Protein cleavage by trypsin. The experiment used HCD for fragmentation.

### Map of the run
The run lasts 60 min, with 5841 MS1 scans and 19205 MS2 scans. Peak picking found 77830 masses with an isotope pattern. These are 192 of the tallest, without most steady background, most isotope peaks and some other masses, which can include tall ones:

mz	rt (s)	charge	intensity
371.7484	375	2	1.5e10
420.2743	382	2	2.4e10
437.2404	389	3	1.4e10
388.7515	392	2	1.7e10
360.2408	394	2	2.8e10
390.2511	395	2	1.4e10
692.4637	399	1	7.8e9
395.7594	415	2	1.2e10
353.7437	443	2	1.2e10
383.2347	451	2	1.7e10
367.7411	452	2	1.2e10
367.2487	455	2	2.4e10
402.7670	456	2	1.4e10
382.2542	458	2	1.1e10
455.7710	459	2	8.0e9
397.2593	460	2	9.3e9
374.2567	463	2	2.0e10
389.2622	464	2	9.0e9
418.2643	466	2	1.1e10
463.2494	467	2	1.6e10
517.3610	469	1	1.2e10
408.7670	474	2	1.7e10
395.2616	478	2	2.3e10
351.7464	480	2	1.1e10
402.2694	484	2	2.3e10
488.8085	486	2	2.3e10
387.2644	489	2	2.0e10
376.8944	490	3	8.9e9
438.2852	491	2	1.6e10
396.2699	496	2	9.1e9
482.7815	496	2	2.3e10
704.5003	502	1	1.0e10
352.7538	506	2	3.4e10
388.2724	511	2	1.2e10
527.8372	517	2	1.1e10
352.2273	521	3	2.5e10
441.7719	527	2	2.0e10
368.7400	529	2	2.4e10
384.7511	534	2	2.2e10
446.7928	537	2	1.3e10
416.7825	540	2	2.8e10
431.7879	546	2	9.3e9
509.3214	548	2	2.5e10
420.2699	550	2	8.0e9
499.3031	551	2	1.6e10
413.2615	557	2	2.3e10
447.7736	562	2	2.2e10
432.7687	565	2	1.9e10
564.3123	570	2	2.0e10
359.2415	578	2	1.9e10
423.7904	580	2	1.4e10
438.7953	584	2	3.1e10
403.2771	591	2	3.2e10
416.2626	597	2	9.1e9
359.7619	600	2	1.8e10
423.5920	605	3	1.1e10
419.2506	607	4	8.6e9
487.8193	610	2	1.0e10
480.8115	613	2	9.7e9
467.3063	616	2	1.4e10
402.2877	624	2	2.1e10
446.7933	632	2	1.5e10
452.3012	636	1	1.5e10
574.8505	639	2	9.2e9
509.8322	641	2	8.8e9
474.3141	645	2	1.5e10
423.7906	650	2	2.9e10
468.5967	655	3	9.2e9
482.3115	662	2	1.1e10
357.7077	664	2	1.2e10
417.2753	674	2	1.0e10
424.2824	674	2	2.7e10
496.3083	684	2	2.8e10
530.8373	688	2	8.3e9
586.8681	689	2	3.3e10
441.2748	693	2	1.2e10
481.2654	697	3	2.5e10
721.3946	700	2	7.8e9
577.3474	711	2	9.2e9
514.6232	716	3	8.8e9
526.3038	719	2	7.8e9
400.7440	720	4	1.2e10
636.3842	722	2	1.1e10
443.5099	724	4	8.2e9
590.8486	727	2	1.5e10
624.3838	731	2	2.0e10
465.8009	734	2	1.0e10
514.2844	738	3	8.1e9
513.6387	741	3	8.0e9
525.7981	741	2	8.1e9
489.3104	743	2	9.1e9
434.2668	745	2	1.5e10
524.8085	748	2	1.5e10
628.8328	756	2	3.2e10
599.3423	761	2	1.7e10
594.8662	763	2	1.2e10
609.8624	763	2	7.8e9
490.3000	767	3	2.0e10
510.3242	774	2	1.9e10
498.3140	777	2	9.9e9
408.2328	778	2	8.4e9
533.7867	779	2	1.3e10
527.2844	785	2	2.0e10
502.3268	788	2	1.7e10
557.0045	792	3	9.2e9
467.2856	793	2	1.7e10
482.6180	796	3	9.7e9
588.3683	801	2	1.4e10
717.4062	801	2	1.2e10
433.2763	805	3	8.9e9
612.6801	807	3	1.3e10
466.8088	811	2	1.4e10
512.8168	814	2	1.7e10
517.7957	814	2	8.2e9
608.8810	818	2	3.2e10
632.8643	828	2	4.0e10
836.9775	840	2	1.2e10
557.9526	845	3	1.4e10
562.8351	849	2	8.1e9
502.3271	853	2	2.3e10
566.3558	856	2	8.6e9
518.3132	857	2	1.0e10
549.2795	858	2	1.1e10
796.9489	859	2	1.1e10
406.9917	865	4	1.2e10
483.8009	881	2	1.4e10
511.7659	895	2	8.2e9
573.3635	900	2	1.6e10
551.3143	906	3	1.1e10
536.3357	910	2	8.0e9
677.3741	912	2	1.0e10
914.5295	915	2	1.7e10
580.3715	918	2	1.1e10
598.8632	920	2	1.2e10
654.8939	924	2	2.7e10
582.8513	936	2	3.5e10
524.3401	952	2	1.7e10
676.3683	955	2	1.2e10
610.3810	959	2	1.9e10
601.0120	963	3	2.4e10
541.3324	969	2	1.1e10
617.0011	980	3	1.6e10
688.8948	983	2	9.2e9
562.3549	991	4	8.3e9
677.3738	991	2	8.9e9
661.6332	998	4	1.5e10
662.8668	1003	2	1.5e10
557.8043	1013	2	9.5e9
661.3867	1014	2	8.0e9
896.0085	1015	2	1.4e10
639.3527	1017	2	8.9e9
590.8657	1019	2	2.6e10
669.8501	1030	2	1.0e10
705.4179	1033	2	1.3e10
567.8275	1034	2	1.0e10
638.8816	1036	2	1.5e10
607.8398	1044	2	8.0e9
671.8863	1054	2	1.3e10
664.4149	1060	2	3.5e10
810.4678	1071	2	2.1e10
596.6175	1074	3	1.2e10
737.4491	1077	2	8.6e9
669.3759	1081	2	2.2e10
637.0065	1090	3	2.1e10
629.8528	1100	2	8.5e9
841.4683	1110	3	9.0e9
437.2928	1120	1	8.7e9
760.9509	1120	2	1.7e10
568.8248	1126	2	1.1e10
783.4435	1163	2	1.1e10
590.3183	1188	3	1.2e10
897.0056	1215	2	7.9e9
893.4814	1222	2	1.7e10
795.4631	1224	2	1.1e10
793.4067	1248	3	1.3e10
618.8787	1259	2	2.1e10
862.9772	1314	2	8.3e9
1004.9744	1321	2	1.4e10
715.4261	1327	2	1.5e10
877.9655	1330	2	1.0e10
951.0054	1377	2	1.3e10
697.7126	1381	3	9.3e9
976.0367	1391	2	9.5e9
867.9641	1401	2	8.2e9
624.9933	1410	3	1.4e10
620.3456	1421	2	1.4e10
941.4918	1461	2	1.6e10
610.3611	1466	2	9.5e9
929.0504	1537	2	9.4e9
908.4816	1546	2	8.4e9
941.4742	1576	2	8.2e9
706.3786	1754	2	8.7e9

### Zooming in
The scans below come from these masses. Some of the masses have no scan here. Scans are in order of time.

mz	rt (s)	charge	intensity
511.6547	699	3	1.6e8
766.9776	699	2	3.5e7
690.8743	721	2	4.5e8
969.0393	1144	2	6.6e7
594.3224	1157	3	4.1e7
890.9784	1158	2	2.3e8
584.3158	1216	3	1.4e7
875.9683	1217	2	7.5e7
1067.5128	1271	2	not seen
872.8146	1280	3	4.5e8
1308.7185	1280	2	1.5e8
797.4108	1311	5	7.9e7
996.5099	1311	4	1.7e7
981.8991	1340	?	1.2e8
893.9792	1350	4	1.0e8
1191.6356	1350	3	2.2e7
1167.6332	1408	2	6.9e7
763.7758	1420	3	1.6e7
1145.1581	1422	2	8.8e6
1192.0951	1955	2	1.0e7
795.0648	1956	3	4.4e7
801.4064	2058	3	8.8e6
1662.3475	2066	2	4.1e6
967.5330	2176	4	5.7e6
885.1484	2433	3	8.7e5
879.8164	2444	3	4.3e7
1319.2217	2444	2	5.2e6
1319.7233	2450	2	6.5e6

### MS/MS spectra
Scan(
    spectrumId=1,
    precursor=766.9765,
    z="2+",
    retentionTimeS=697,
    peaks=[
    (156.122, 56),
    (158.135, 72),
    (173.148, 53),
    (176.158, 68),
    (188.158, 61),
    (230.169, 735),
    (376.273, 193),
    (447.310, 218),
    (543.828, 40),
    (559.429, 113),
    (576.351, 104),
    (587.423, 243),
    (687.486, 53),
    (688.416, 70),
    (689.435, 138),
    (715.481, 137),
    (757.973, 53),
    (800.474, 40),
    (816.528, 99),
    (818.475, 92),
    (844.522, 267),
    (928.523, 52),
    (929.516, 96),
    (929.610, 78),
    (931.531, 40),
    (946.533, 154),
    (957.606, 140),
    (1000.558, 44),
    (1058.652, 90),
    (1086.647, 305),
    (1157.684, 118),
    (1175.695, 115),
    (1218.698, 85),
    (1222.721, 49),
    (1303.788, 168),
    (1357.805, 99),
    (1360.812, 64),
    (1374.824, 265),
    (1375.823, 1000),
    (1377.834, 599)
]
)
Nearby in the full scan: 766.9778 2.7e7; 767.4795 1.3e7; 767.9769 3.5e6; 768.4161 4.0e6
Best candidate: (+229.16)-K(+229.16)QELEAK(+229.16)
How sure: very high
Interpreted peaks:
| m/z | ion |
|---|---|
| 230.169 | intact tag |
| 1086.647 | b_5 |
| 844.522 | b_3 |
| 587.423 | b_1 |
| 447.310 | y_2 |
| 376.273 | y_1 |
| 946.533 | y_6 |
| 957.606 | b_4 |
| 689.435 | y_4 |
| 715.481 | b_2 |
| 1157.684 | b_6 |
| 559.429 | a_1 |
| 576.351 | y_3 |
| 816.528 | a_3 |
| 818.475 | y_5 |
| 1058.652 | a_5 |
| 929.610 | a_4 |
| 757.973 | parent-H2O 2+ |
| 687.486 | a_2 |
| 928.523 | y_6-H2O |
| 543.828 | b_5 2+ |

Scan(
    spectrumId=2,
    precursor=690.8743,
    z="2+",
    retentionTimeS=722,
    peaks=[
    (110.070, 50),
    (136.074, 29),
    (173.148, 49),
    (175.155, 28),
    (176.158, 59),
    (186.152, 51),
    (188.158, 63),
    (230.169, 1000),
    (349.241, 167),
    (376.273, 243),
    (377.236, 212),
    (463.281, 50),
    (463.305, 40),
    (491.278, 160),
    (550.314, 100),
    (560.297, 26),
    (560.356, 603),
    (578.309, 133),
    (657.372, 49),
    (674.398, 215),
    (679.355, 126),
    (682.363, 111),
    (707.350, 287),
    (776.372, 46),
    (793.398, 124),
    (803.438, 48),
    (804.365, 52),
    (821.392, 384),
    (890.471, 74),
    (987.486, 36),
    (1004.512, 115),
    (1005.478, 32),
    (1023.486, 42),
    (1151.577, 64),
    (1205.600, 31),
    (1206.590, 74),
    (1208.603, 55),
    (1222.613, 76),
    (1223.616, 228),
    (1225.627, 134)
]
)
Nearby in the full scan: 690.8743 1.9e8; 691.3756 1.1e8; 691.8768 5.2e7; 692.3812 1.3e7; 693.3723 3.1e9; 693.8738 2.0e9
Best candidate: (+229.16)-FNSENPSK(+229.16)
How sure: very high
Interpreted peaks:
| m/z | ion |
|---|---|
| 230.169 | intact tag |
| 560.356 | y_3 |
| 821.392 | b_5 |
| 707.350 | b_4 |
| 376.273 | y_1 |
| 674.398 | y_4 |
| 377.236 | b_1 |
| 349.241 | a_1 |
| 491.278 | b_2 |
| 578.309 | b_3 |
| 679.355 | a_4 |
| 793.398 | a_5 |
| 1004.512 | y_7 |
| 682.363 | parent-NH3 2+ |
| 550.314 | a_3 |
| 890.471 | y_6 |
| 804.365 | b_5-NH3 |
| 463.281 | a_2 |
| 657.372 | y_4-NH3 |
| 803.438 | y_5 |
| 463.305 | y_2 |
| 987.486 | y_7-NH3 |
| 1005.478 | b_7 |
| 560.297 | b_3-H2O |

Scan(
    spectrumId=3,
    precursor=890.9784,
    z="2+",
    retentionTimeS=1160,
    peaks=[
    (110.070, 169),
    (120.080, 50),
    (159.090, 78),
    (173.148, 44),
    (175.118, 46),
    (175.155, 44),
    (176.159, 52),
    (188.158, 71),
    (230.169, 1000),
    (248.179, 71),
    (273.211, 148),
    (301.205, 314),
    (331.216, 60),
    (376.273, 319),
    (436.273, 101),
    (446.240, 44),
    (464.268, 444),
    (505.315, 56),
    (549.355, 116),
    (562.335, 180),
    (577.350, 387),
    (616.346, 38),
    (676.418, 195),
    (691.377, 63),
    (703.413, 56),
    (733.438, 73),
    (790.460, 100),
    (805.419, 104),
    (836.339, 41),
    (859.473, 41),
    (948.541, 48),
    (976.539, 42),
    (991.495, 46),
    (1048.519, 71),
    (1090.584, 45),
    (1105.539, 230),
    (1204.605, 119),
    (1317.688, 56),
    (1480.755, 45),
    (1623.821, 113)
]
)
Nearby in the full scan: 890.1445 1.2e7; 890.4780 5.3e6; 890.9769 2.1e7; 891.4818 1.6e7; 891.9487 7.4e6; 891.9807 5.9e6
Best candidate: (+229.16)-AYLVGGWNEGEK(+229.16)
How sure: very high
Interpreted peaks:
| m/z | ion |
|---|---|
| 230.169 | intact tag |
| 464.268 | b_2 |
| 577.350 | b_3 |
| 376.273 | y_1 |
| 301.205 | b_1 |
| 1105.539 | y_8 |
| 676.418 | b_4 |
| 562.335 | y_3 |
| 273.211 | a_1 |
| 1204.605 | y_9 |
| 549.355 | a_3 |
| 805.419 | y_5 |
| 436.273 | a_2 |
| 790.460 | b_6 |
| 159.090 | immonium W |
| 733.438 | b_5 |
| 1048.519 | y_7 |
| 691.377 | y_4 |
| 505.315 | y_2 |
| 1317.688 | y_10 |
| 948.541 | a_7 |
| 991.495 | y_6 |
| 1090.584 | b_8 |
| 1480.755 | y_11 |
| 976.539 | b_7 |

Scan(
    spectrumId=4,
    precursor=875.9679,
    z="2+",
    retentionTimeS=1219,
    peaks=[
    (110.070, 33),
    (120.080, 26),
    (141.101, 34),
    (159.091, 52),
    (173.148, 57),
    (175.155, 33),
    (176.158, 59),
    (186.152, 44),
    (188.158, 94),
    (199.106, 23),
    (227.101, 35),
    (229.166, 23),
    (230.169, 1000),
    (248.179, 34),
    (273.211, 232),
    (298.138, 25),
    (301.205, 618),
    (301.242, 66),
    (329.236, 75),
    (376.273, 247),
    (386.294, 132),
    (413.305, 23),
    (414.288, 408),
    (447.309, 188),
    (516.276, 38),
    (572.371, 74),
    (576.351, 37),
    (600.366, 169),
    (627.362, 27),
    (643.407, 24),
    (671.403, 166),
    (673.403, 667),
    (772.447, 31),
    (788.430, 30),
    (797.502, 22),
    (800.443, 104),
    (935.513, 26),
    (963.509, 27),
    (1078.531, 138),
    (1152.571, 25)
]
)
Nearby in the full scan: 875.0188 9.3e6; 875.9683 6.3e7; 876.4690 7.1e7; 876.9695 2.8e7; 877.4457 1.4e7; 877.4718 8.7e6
Best candidate: (+229.16)-AIWAEYDPEAK(+229.16)
How sure: very high
Interpreted peaks:
| m/z | ion |
|---|---|
| 230.169 | intact tag |
| 673.403 | y_4 |
| 301.205 | b_1 |
| 414.288 | b_2 |
| 376.273 | y_1 |
| 273.211 | a_1 |
| 447.309 | y_2 |
| 600.366 | b_3 |
| 671.403 | b_4 |
| 1078.531 | b_7 |
| 386.294 | a_2 |
| 800.443 | b_5 |
| 572.371 | a_3 |
| 159.091 | immonium W |
| 576.351 | y_3 |
| 227.101 | internal PE |
| 772.447 | a_5 |
| 788.430 | y_5 |
| 963.509 | b_6 |
| 935.513 | a_6 |
| 298.138 | internal PEA |
| 643.407 | a_4 |
| 199.106 | internal PE-CO |

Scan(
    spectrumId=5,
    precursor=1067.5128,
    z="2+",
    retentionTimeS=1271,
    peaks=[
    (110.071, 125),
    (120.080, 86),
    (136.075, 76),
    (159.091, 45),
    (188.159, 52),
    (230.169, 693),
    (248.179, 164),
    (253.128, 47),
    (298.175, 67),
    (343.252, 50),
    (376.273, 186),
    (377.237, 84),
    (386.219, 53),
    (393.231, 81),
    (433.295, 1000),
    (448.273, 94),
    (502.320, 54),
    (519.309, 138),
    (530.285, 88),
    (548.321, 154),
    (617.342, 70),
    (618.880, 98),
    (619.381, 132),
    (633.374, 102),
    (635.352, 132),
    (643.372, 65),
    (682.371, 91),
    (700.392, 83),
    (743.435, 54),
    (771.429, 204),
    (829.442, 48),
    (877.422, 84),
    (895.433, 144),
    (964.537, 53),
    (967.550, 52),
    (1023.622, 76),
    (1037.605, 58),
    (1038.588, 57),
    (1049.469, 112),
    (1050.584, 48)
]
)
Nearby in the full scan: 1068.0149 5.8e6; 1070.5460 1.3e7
Best candidate: (+229.16)-FAAYFQQGDMESN(-17.03)GK(+229.16)
How sure: moderate
Interpreted peaks:
| m/z | ion |
|---|---|
| 433.295 | y_2 |
| 230.169 | intact tag |
| 376.273 | y_1 |
| 519.309 | b_3 |
| 1049.469 | y_8 |
| 448.273 | b_2 |
| 682.371 | b_4 |
| 120.080 | immonium F |
| 877.422 | y_6 |
| 377.237 | b_1 |
| 136.075 | immonium Y |
| 617.342 | y_4 |
| 829.442 | b_5 |

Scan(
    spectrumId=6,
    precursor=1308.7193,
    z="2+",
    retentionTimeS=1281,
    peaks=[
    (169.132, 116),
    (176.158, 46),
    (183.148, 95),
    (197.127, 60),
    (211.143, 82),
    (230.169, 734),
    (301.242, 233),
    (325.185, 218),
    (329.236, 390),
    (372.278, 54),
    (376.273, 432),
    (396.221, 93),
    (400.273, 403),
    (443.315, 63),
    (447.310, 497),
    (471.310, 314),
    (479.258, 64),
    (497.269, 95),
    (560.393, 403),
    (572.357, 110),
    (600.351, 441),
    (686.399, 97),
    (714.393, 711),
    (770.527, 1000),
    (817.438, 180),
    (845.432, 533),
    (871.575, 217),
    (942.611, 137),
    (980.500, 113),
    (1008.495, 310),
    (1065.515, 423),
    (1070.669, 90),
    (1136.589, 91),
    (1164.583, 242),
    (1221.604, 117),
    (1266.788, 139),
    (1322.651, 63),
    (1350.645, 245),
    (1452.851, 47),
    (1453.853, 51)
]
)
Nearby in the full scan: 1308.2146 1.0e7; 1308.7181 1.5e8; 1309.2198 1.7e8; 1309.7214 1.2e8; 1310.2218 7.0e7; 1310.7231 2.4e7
Best candidate: (+229.16)-VAAENMYGVGEPVQATPIIAK(+229.16)
How sure: very high
Interpreted peaks:
| m/z | ion |
|---|---|
| 770.527 | y_5 |
| 230.169 | intact tag |
| 714.393 | b_5 |
| 845.432 | b_6 |
| 447.310 | y_2 |
| 600.351 | b_4 |
| 376.273 | y_1 |
| 1065.515 | b_8 |
| 400.273 | b_2 |
| 560.393 | y_3 |
| 329.236 | b_1 |
| 471.310 | b_3 |
| 1008.495 | b_7 |
| 1350.645 | b_11 |
| 1164.583 | b_9 |
| 301.242 | a_1 |
| 325.185 | internal PVQ |
| 871.575 | y_6 |
| 817.438 | a_6 |
| 1266.788 | y_10 |
| 942.611 | y_7 |
| 1221.604 | b_10 |
| 169.132 | internal PV-CO |
| 980.500 | a_7 |
| 572.357 | a_4 |
| 686.399 | a_5 |
| 183.148 | internal PI-CO |
| 497.269 | internal PVQAT |
| 396.221 | internal PVQA |
| 1136.589 | a_9 |
| 1070.669 | y_8 |
| 211.143 | internal PI |
| 443.315 | a_3 |
| 1322.651 | a_11 |
| 197.127 | internal PV |
| 372.278 | a_2 |
| 1453.853 | y_12 iso1 |
| 1452.851 | y_12 |

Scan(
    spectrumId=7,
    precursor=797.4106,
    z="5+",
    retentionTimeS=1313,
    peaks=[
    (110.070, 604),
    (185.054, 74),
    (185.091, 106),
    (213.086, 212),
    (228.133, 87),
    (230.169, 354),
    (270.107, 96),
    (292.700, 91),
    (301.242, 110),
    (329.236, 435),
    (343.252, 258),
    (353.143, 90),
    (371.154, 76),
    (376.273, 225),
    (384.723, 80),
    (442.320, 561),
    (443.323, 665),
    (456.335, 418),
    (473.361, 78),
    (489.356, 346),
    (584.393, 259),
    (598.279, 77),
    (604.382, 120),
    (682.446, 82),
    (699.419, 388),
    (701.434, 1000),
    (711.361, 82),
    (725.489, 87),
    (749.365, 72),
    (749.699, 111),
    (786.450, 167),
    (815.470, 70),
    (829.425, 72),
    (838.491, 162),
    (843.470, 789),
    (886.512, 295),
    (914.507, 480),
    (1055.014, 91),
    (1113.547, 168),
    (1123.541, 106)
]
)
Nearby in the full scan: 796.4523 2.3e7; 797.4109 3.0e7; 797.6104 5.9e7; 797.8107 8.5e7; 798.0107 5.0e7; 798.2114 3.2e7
Best candidate: (+229.16)-LLQDSGAPDGTLNIIHGQHEAVNFIC(+57.02)DHPDIK(+229.16)
How sure: very high
Interpreted peaks:
| m/z | ion |
|---|---|
| 701.434 | y_4 |
| 843.470 | b_6 |
| 110.070 | immonium H |
| 914.507 | b_7 |
| 456.335 | b_2 |
| 699.419 | b_4 |
| 230.169 | intact tag |
| 489.356 | y_2 |
| 886.512 | a_7 |
| 584.393 | b_3 |
| 343.252 | b_1 |
| 376.273 | y_1 |
| 213.086 | internal PD |
| 1113.547 | y_7 |
| 786.450 | b_5 |
| 838.491 | y_5 |
| 604.382 | y_3 |
| 749.699 | y_17 3+ iso1 |
| 185.091 | internal PD-CO |
| 1123.541 | y_17 2+ |
| 270.107 | internal PDG |
| 1055.014 | y_16 2+ |
| 228.133 | internal LN |
| 598.279 | internal PDGTLN |
| 371.154 | internal PDGT |
| 829.425 | y_12 2+ |
| 749.365 | y_17 3+ |
| 815.470 | a_6 |

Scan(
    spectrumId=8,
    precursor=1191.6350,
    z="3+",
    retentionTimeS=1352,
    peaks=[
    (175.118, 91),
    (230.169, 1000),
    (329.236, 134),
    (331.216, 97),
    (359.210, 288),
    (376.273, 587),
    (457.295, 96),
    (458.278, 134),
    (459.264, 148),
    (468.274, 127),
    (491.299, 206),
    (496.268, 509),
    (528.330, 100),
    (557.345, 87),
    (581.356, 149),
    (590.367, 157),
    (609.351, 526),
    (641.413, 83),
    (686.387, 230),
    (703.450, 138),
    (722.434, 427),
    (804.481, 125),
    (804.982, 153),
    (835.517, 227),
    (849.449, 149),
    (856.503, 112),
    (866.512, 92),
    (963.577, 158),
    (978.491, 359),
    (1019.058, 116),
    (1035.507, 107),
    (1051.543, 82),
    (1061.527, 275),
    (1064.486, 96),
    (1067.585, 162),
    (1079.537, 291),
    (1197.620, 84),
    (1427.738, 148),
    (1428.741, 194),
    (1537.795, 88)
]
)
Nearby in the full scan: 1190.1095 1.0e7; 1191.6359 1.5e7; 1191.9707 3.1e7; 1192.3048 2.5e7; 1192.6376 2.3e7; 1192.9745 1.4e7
Best candidate: (+229.16)-EHIIIQWTK(+229.16)PESDGGNEISNYLVDK(+229.16)
How sure: very high
Interpreted peaks:
| m/z | ion |
|---|---|
| 230.169 | intact tag |
| 376.273 | y_1 |
| 609.351 | b_3 |
| 496.268 | b_2 |
| 722.434 | b_4 |
| 359.210 | b_1 |
| 835.517 | b_5 |
| 491.299 | y_2 |
| 1067.585 | y_7 |
| 963.577 | b_6 |
| 590.367 | y_3 |
| 804.982 | b_9 2+ iso1 |
| 581.356 | a_3 |
| 703.450 | y_4 |
| 468.274 | a_2 |
| 804.481 | b_9 2+ |
| 331.216 | a_1 |
| 866.512 | y_5 |
| 1537.795 | y_12 |

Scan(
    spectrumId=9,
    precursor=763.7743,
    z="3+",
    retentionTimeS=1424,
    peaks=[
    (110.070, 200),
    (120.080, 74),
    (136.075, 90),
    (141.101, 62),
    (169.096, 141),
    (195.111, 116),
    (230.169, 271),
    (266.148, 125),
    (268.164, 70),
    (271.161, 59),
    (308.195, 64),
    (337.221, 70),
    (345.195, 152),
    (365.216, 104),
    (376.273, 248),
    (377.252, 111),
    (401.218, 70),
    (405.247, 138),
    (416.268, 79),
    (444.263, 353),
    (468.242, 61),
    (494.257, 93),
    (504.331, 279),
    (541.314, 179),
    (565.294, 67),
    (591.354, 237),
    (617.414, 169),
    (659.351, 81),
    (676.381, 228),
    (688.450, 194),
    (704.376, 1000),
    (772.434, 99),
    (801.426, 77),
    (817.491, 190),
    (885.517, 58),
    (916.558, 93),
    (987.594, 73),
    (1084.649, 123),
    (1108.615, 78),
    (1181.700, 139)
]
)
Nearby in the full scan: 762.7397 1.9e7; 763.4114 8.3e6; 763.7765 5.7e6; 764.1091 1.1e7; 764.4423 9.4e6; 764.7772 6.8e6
Best candidate: (+229.16)-DVPYPPPLPPAVEAIQK(+229.16)
How sure: very high
Interpreted peaks:
| m/z | ion |
|---|---|
| 704.376 | b_4 |
| 444.263 | b_2 |
| 504.331 | y_2 |
| 230.169 | intact tag |
| 376.273 | y_1 |
| 591.354 | y_9 2+ |
| 676.381 | a_4 |
| 688.450 | y_4 |
| 817.491 | y_5 |
| 541.314 | b_3 |
| 617.414 | y_3 |
| 345.195 | b_1 |
| 169.096 | internal PA |
| 1181.700 | y_9 |
| 405.247 | internal PPPL |
| 266.148 | internal PPA |
| 1084.649 | y_8 |
| 195.111 | internal PP |
| 365.216 | internal PPAV |
| 494.257 | internal PPAVE |
| 916.558 | y_6 |
| 136.075 | immonium Y |
| 416.268 | a_2 |
| 1108.615 | b_8 |
| 801.426 | b_5 |
| 987.594 | y_7 |
| 268.164 | internal PAV |
| 565.294 | internal PPAVEA |
| 308.195 | internal PPL |
| 141.101 | internal PA-CO |
| 468.242 | internal PAVEA |

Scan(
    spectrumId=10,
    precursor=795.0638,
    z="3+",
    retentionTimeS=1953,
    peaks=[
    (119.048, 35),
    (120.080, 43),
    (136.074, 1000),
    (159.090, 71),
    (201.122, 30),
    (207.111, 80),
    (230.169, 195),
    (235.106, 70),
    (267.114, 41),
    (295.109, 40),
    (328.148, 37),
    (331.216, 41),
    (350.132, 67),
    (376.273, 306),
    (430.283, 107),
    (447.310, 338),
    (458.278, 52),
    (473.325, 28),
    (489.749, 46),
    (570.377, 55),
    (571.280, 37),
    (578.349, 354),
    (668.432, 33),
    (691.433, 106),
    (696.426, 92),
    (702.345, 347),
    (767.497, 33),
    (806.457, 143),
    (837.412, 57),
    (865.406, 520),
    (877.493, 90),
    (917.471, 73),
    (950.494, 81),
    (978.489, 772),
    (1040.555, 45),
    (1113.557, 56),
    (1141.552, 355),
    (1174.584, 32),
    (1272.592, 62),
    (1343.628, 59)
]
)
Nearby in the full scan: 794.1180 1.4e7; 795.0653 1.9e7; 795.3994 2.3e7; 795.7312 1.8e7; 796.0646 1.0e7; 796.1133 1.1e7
Best candidate: (+229.16)-LDEDYLYMAYADIMAK(+229.16)
How sure: very high
Interpreted peaks:
| m/z | ion |
|---|---|
| 136.074 | immonium Y |
| 978.489 | b_6 |
| 865.406 | b_5 |
| 1141.552 | b_7 |
| 578.349 | y_3 |
| 702.345 | b_4 |
| 447.310 | y_2 |
| 376.273 | y_1 |
| 230.169 | intact tag |
| 806.457 | y_5 |
| 430.283 | a_2 |
| 691.433 | y_4 |
| 877.493 | y_6 |
| 950.494 | a_6 |
| 207.111 | internal AY-CO |
| 235.106 | internal AY |
| 350.132 | internal YAD |
| 1272.592 | b_8 |
| 1343.628 | b_9 |
| 837.412 | a_5 |
| 1113.557 | a_7 |
| 458.278 | b_2 |
| 1040.555 | y_7 |
| 267.114 | internal YM-CO |
| 295.109 | internal YM |

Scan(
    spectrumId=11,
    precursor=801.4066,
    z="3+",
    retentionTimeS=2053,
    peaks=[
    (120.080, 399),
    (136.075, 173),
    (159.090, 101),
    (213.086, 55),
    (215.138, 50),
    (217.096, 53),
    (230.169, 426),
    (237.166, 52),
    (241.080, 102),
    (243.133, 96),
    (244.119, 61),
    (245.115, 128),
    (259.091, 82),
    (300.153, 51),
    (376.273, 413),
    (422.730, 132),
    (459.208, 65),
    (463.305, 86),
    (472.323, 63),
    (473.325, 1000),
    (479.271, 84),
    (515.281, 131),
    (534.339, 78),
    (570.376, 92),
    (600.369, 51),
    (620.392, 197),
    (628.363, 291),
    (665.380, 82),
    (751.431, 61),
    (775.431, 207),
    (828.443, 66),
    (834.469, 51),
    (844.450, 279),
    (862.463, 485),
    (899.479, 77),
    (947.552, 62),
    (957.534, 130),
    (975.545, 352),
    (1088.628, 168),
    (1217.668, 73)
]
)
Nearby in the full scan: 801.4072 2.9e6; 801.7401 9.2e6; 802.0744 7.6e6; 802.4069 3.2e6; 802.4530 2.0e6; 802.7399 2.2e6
Best candidate: (+229.16)-PMGIFSILEEEC(+57.02)M(+15.99)FPK(+229.16)
How sure: very high
Interpreted peaks:
| m/z | ion |
|---|---|
| 473.325 | y_2 |
| 862.463 | b_6 |
| 230.169 | intact tag |
| 376.273 | y_1 |
| 120.080 | immonium F |
| 975.545 | b_7 |
| 628.363 | b_4 |
| 844.450 | b_6-H2O |
| 775.431 | b_5 |
| 620.392 | y_3 |
| 1088.628 | b_8 |
| 515.281 | b_3 |
| 957.534 | b_7-H2O |
| 241.080 | internal EE-H2O |
| 243.133 | internal LE |
| 259.091 | internal EE |
| 1217.668 | b_9 |
| 947.552 | a_7 |
| 237.166 | y_2 2+ |
| 834.469 | a_6 |
| 600.369 | a_4 |
| 215.138 | internal LE-CO |

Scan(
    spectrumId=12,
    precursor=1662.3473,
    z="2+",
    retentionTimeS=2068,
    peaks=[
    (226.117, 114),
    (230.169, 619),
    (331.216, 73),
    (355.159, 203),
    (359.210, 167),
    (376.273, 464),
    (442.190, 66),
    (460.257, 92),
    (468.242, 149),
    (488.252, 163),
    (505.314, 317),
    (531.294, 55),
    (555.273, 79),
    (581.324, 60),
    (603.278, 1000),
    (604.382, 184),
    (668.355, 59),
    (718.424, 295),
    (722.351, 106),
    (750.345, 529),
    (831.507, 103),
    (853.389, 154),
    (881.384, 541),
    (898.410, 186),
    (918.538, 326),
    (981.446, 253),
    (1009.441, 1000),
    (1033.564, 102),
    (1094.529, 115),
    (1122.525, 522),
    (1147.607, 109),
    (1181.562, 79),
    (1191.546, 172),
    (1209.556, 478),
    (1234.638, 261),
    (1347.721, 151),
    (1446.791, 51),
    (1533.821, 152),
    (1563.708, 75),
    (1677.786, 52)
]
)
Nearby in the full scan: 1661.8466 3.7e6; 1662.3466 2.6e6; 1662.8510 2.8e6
Best candidate: (+229.16)-EEDFMQLSPQELISVISNDSLNVEK(+229.16) with an M+1 precursor
How sure: very high
Interpreted peaks:
| m/z | ion |
|---|---|
| 603.278 | b_3 |
| 1009.441 | b_6 |
| 230.169 | intact tag |
| 881.384 | b_5 |
| 750.345 | b_4 |
| 1122.525 | b_7 |
| 1209.556 | b_8 |
| 376.273 | y_1 |
| 918.538 | y_6 |
| 505.314 | y_2 |
| 718.424 | y_4 |
| 1234.638 | y_9 |
| 981.446 | a_6 |
| 355.159 | internal PQE |
| 604.382 | y_3 |
| 1191.546 | b_8-H2O |
| 359.210 | b_1 |
| 488.252 | b_2 |
| 853.389 | a_5 |
| 1533.821 | y_12 |
| 1347.721 | y_10 |
| 468.242 | internal PQEL |
| 1094.529 | a_7 |
| 226.117 | internal PQ |
| 1147.607 | y_8 |
| 722.351 | a_4 |
| 831.507 | y_5 |
| 1033.564 | y_7 |
| 460.257 | a_2 |
| 1181.562 | a_8 |
| 1563.708 | b_11 |
| 331.216 | a_1 |
| 442.190 | internal SPQE |
| 581.324 | internal PQELI |
| 668.355 | internal PQELIS |
| 1446.791 | y_11 |

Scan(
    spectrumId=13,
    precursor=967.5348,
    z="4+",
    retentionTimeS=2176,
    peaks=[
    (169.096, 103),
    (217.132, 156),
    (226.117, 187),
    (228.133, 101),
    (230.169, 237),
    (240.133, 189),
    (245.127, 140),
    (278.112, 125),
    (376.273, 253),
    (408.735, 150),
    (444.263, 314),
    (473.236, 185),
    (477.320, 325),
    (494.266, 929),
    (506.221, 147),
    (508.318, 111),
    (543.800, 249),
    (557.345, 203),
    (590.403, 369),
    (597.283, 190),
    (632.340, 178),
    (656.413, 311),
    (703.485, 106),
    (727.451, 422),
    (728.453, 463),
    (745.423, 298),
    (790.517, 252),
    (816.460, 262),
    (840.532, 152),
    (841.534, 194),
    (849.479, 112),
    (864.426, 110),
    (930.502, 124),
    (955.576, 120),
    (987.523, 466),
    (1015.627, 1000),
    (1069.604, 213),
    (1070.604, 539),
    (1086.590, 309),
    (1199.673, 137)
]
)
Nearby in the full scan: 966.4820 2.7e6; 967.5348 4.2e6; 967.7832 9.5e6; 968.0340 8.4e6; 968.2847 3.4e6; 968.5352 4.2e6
Best candidate: (+229.16)-EATTLANGVLASLNLPAAIEDVSGDTVPQSILTK(+229.16)
How sure: high
Interpreted peaks:
| m/z | ion |
|---|---|
| 1015.627 | y_7 |
| 987.523 | b_8 |
| 590.403 | y_3 |
| 477.320 | y_2 |
| 1086.590 | b_9 |
| 745.423 | b_5 |
| 816.460 | b_6 |
| 376.273 | y_1 |
| 790.517 | y_5 |
| 230.169 | intact tag |
| 597.283 | internal PAAIED |
| 240.133 | internal PAA |
| 226.117 | internal PQ |
| 632.340 | b_4 |
| 1199.673 | b_10 |
| 930.502 | b_7 |
| 508.318 | y_7 2+ |
| 703.485 | y_4 |
| 169.096 | internal PA |
| 228.133 | internal LN |

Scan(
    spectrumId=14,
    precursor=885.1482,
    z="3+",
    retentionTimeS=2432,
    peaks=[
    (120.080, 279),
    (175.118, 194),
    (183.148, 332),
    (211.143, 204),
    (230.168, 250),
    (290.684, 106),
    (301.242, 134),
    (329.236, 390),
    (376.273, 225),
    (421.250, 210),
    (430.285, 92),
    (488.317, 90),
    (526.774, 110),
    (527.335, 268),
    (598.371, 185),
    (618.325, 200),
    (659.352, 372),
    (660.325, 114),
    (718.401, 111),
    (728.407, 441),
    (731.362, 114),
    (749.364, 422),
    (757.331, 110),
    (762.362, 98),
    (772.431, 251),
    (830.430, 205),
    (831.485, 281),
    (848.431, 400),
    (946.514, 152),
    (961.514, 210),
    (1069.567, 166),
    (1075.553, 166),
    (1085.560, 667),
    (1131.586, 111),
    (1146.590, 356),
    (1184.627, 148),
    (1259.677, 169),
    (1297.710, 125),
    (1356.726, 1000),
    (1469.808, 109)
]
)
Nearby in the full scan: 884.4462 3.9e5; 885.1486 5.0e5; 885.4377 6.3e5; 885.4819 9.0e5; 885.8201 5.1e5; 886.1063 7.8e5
Best candidate: no confident match

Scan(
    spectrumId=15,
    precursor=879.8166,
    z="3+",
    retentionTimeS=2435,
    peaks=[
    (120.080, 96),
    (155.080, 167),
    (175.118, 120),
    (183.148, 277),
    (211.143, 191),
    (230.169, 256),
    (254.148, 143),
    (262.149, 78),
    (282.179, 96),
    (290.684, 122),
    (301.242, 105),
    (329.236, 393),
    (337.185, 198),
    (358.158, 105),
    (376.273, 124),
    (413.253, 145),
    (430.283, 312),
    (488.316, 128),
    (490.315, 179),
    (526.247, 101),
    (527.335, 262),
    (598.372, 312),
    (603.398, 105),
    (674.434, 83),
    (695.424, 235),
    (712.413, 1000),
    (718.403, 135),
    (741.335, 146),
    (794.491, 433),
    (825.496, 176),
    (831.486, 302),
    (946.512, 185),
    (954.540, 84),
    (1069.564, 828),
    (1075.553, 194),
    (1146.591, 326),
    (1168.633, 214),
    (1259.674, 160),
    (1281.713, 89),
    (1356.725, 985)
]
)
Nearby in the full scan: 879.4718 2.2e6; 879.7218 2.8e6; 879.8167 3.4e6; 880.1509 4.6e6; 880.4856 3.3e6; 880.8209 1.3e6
Best candidate: (+229.16)-VPTANLEDVLPLAEDLTEILSR
How sure: very high
Interpreted peaks:
| m/z | ion |
|---|---|
| 712.413 | b_5 |
| 1356.725 | y_12 |
| 1069.564 | b_8 |
| 329.236 | b_1 |
| 1146.591 | y_10 |
| 598.372 | b_4 |
| 831.486 | y_7 |
| 183.148 | internal LP-CO |
| 527.335 | b_3 |
| 230.169 | intact tag |
| 1168.633 | b_9 |
| 1075.553 | y_9 |
| 211.143 | internal LP |
| 946.512 | y_8 |
| 825.496 | b_6 |
| 1259.674 | y_11 |
| 718.403 | y_6 |
| 488.316 | y_4 |
| 175.118 | y_1 |
| 358.158 | internal LED |
| 301.242 | a_1 |
| 526.247 | internal PLAED |
| 282.179 | internal PLA |
| 1281.713 | b_10 |
| 954.540 | b_7 |
| 262.149 | y_2 |
Looks chimeric with: (+229.16)-TVPPAVTGITFLSGGQSEEEASINLNAINK(+229.16), 4+, precursor 879.72. Ions: y_1 376.273, b_2 430.283, y_2 490.315, y_3 603.398, y_4 674.434, b_5 695.424, b_6 794.491

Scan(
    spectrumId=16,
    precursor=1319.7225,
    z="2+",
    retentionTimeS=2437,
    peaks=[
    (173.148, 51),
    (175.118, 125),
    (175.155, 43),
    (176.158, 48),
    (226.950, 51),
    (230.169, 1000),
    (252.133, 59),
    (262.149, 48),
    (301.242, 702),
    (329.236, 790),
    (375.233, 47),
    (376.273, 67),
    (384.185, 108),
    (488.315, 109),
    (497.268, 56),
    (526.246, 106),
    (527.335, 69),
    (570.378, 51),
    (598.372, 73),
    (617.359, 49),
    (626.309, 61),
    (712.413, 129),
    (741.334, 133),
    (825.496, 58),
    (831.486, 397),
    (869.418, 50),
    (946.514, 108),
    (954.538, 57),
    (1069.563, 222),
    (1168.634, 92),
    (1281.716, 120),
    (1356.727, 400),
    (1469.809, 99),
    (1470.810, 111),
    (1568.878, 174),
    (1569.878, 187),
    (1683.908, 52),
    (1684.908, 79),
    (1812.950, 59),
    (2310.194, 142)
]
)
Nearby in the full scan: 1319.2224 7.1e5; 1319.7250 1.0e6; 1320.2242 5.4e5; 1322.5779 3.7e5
Best candidate: (+229.16)-VPTANLEDVLPLAEDLTEILSR with an M+1 precursor
How sure: very high
Interpreted peaks:
| m/z | ion |
|---|---|
| 230.169 | intact tag |
| 329.236 | b_1 |
| 301.242 | a_1 |
| 1356.727 | y_12 |
| 831.486 | y_7 |
| 1069.563 | b_8 |
| 1569.878 | y_14 iso1 |
| 1568.878 | y_14 |
| 712.413 | b_5 |
| 175.118 | y_1 |
| 1281.716 | b_10 |
| 1470.810 | y_13 iso1 |
| 488.315 | y_4 |
| 946.514 | y_8 |
| 384.185 | internal PTAN |
| 526.246 | internal PLAED |
| 1469.809 | y_13 |
| 1168.634 | b_9 |
| 1684.908 | y_15 iso1 |
| 598.372 | b_4 |
| 527.335 | b_3 |
| 626.309 | internal PTANLE |
| 1812.950 | y_16 |
| 825.496 | b_6 |
| 954.538 | b_7 |
| 497.268 | internal PTANL |
| 1683.908 | y_15 |
| 570.378 | a_4 |
| 617.359 | y_5 |
| 262.149 | y_2 |
| 375.233 | y_3 |

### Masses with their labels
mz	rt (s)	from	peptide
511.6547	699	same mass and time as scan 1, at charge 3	(+229.16)-K(+229.16)QELEAK(+229.16)
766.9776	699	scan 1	(+229.16)-K(+229.16)QELEAK(+229.16)
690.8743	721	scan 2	(+229.16)-FNSENPSK(+229.16)
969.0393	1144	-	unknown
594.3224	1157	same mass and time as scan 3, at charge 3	(+229.16)-AYLVGGWNEGEK(+229.16)
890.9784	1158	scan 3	(+229.16)-AYLVGGWNEGEK(+229.16)
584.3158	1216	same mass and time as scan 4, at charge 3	(+229.16)-AIWAEYDPEAK(+229.16)
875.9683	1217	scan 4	(+229.16)-AIWAEYDPEAK(+229.16)
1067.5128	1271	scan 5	(+229.16)-FAAYFQQGDMESN(-17.03)GK(+229.16) (uncertain)
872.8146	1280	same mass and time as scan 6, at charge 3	(+229.16)-VAAENMYGVGEPVQATPIIAK(+229.16)
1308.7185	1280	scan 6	(+229.16)-VAAENMYGVGEPVQATPIIAK(+229.16)
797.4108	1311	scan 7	(+229.16)-LLQDSGAPDGTLNIIHGQHEAVNFIC(+57.02)DHPDIK(+229.16)
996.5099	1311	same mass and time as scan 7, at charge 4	(+229.16)-LLQDSGAPDGTLNIIHGQHEAVNFIC(+57.02)DHPDIK(+229.16)
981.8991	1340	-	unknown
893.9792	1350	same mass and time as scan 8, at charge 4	(+229.16)-EHIIIQWTK(+229.16)PESDGGNEISNYLVDK(+229.16)
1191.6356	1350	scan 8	(+229.16)-EHIIIQWTK(+229.16)PESDGGNEISNYLVDK(+229.16)
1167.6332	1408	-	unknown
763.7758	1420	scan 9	(+229.16)-DVPYPPPLPPAVEAIQK(+229.16)
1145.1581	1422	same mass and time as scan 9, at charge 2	(+229.16)-DVPYPPPLPPAVEAIQK(+229.16)
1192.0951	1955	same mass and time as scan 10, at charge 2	(+229.16)-LDEDYLYMAYADIMAK(+229.16)
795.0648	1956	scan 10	(+229.16)-LDEDYLYMAYADIMAK(+229.16)
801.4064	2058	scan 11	(+229.16)-PMGIFSILEEEC(+57.02)M(+15.99)FPK(+229.16)
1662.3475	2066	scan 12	(+229.16)-EEDFMQLSPQELISVISNDSLNVEK(+229.16) with an M+1 precursor
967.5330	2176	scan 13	(+229.16)-EATTLANGVLASLNLPAAIEDVSGDTVPQSILTK(+229.16)
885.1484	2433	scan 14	unknown
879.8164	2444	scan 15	(+229.16)-VPTANLEDVLPLAEDLTEILSR
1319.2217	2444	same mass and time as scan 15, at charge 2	(+229.16)-VPTANLEDVLPLAEDLTEILSR
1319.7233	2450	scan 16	(+229.16)-VPTANLEDVLPLAEDLTEILSR with an M+1 precursor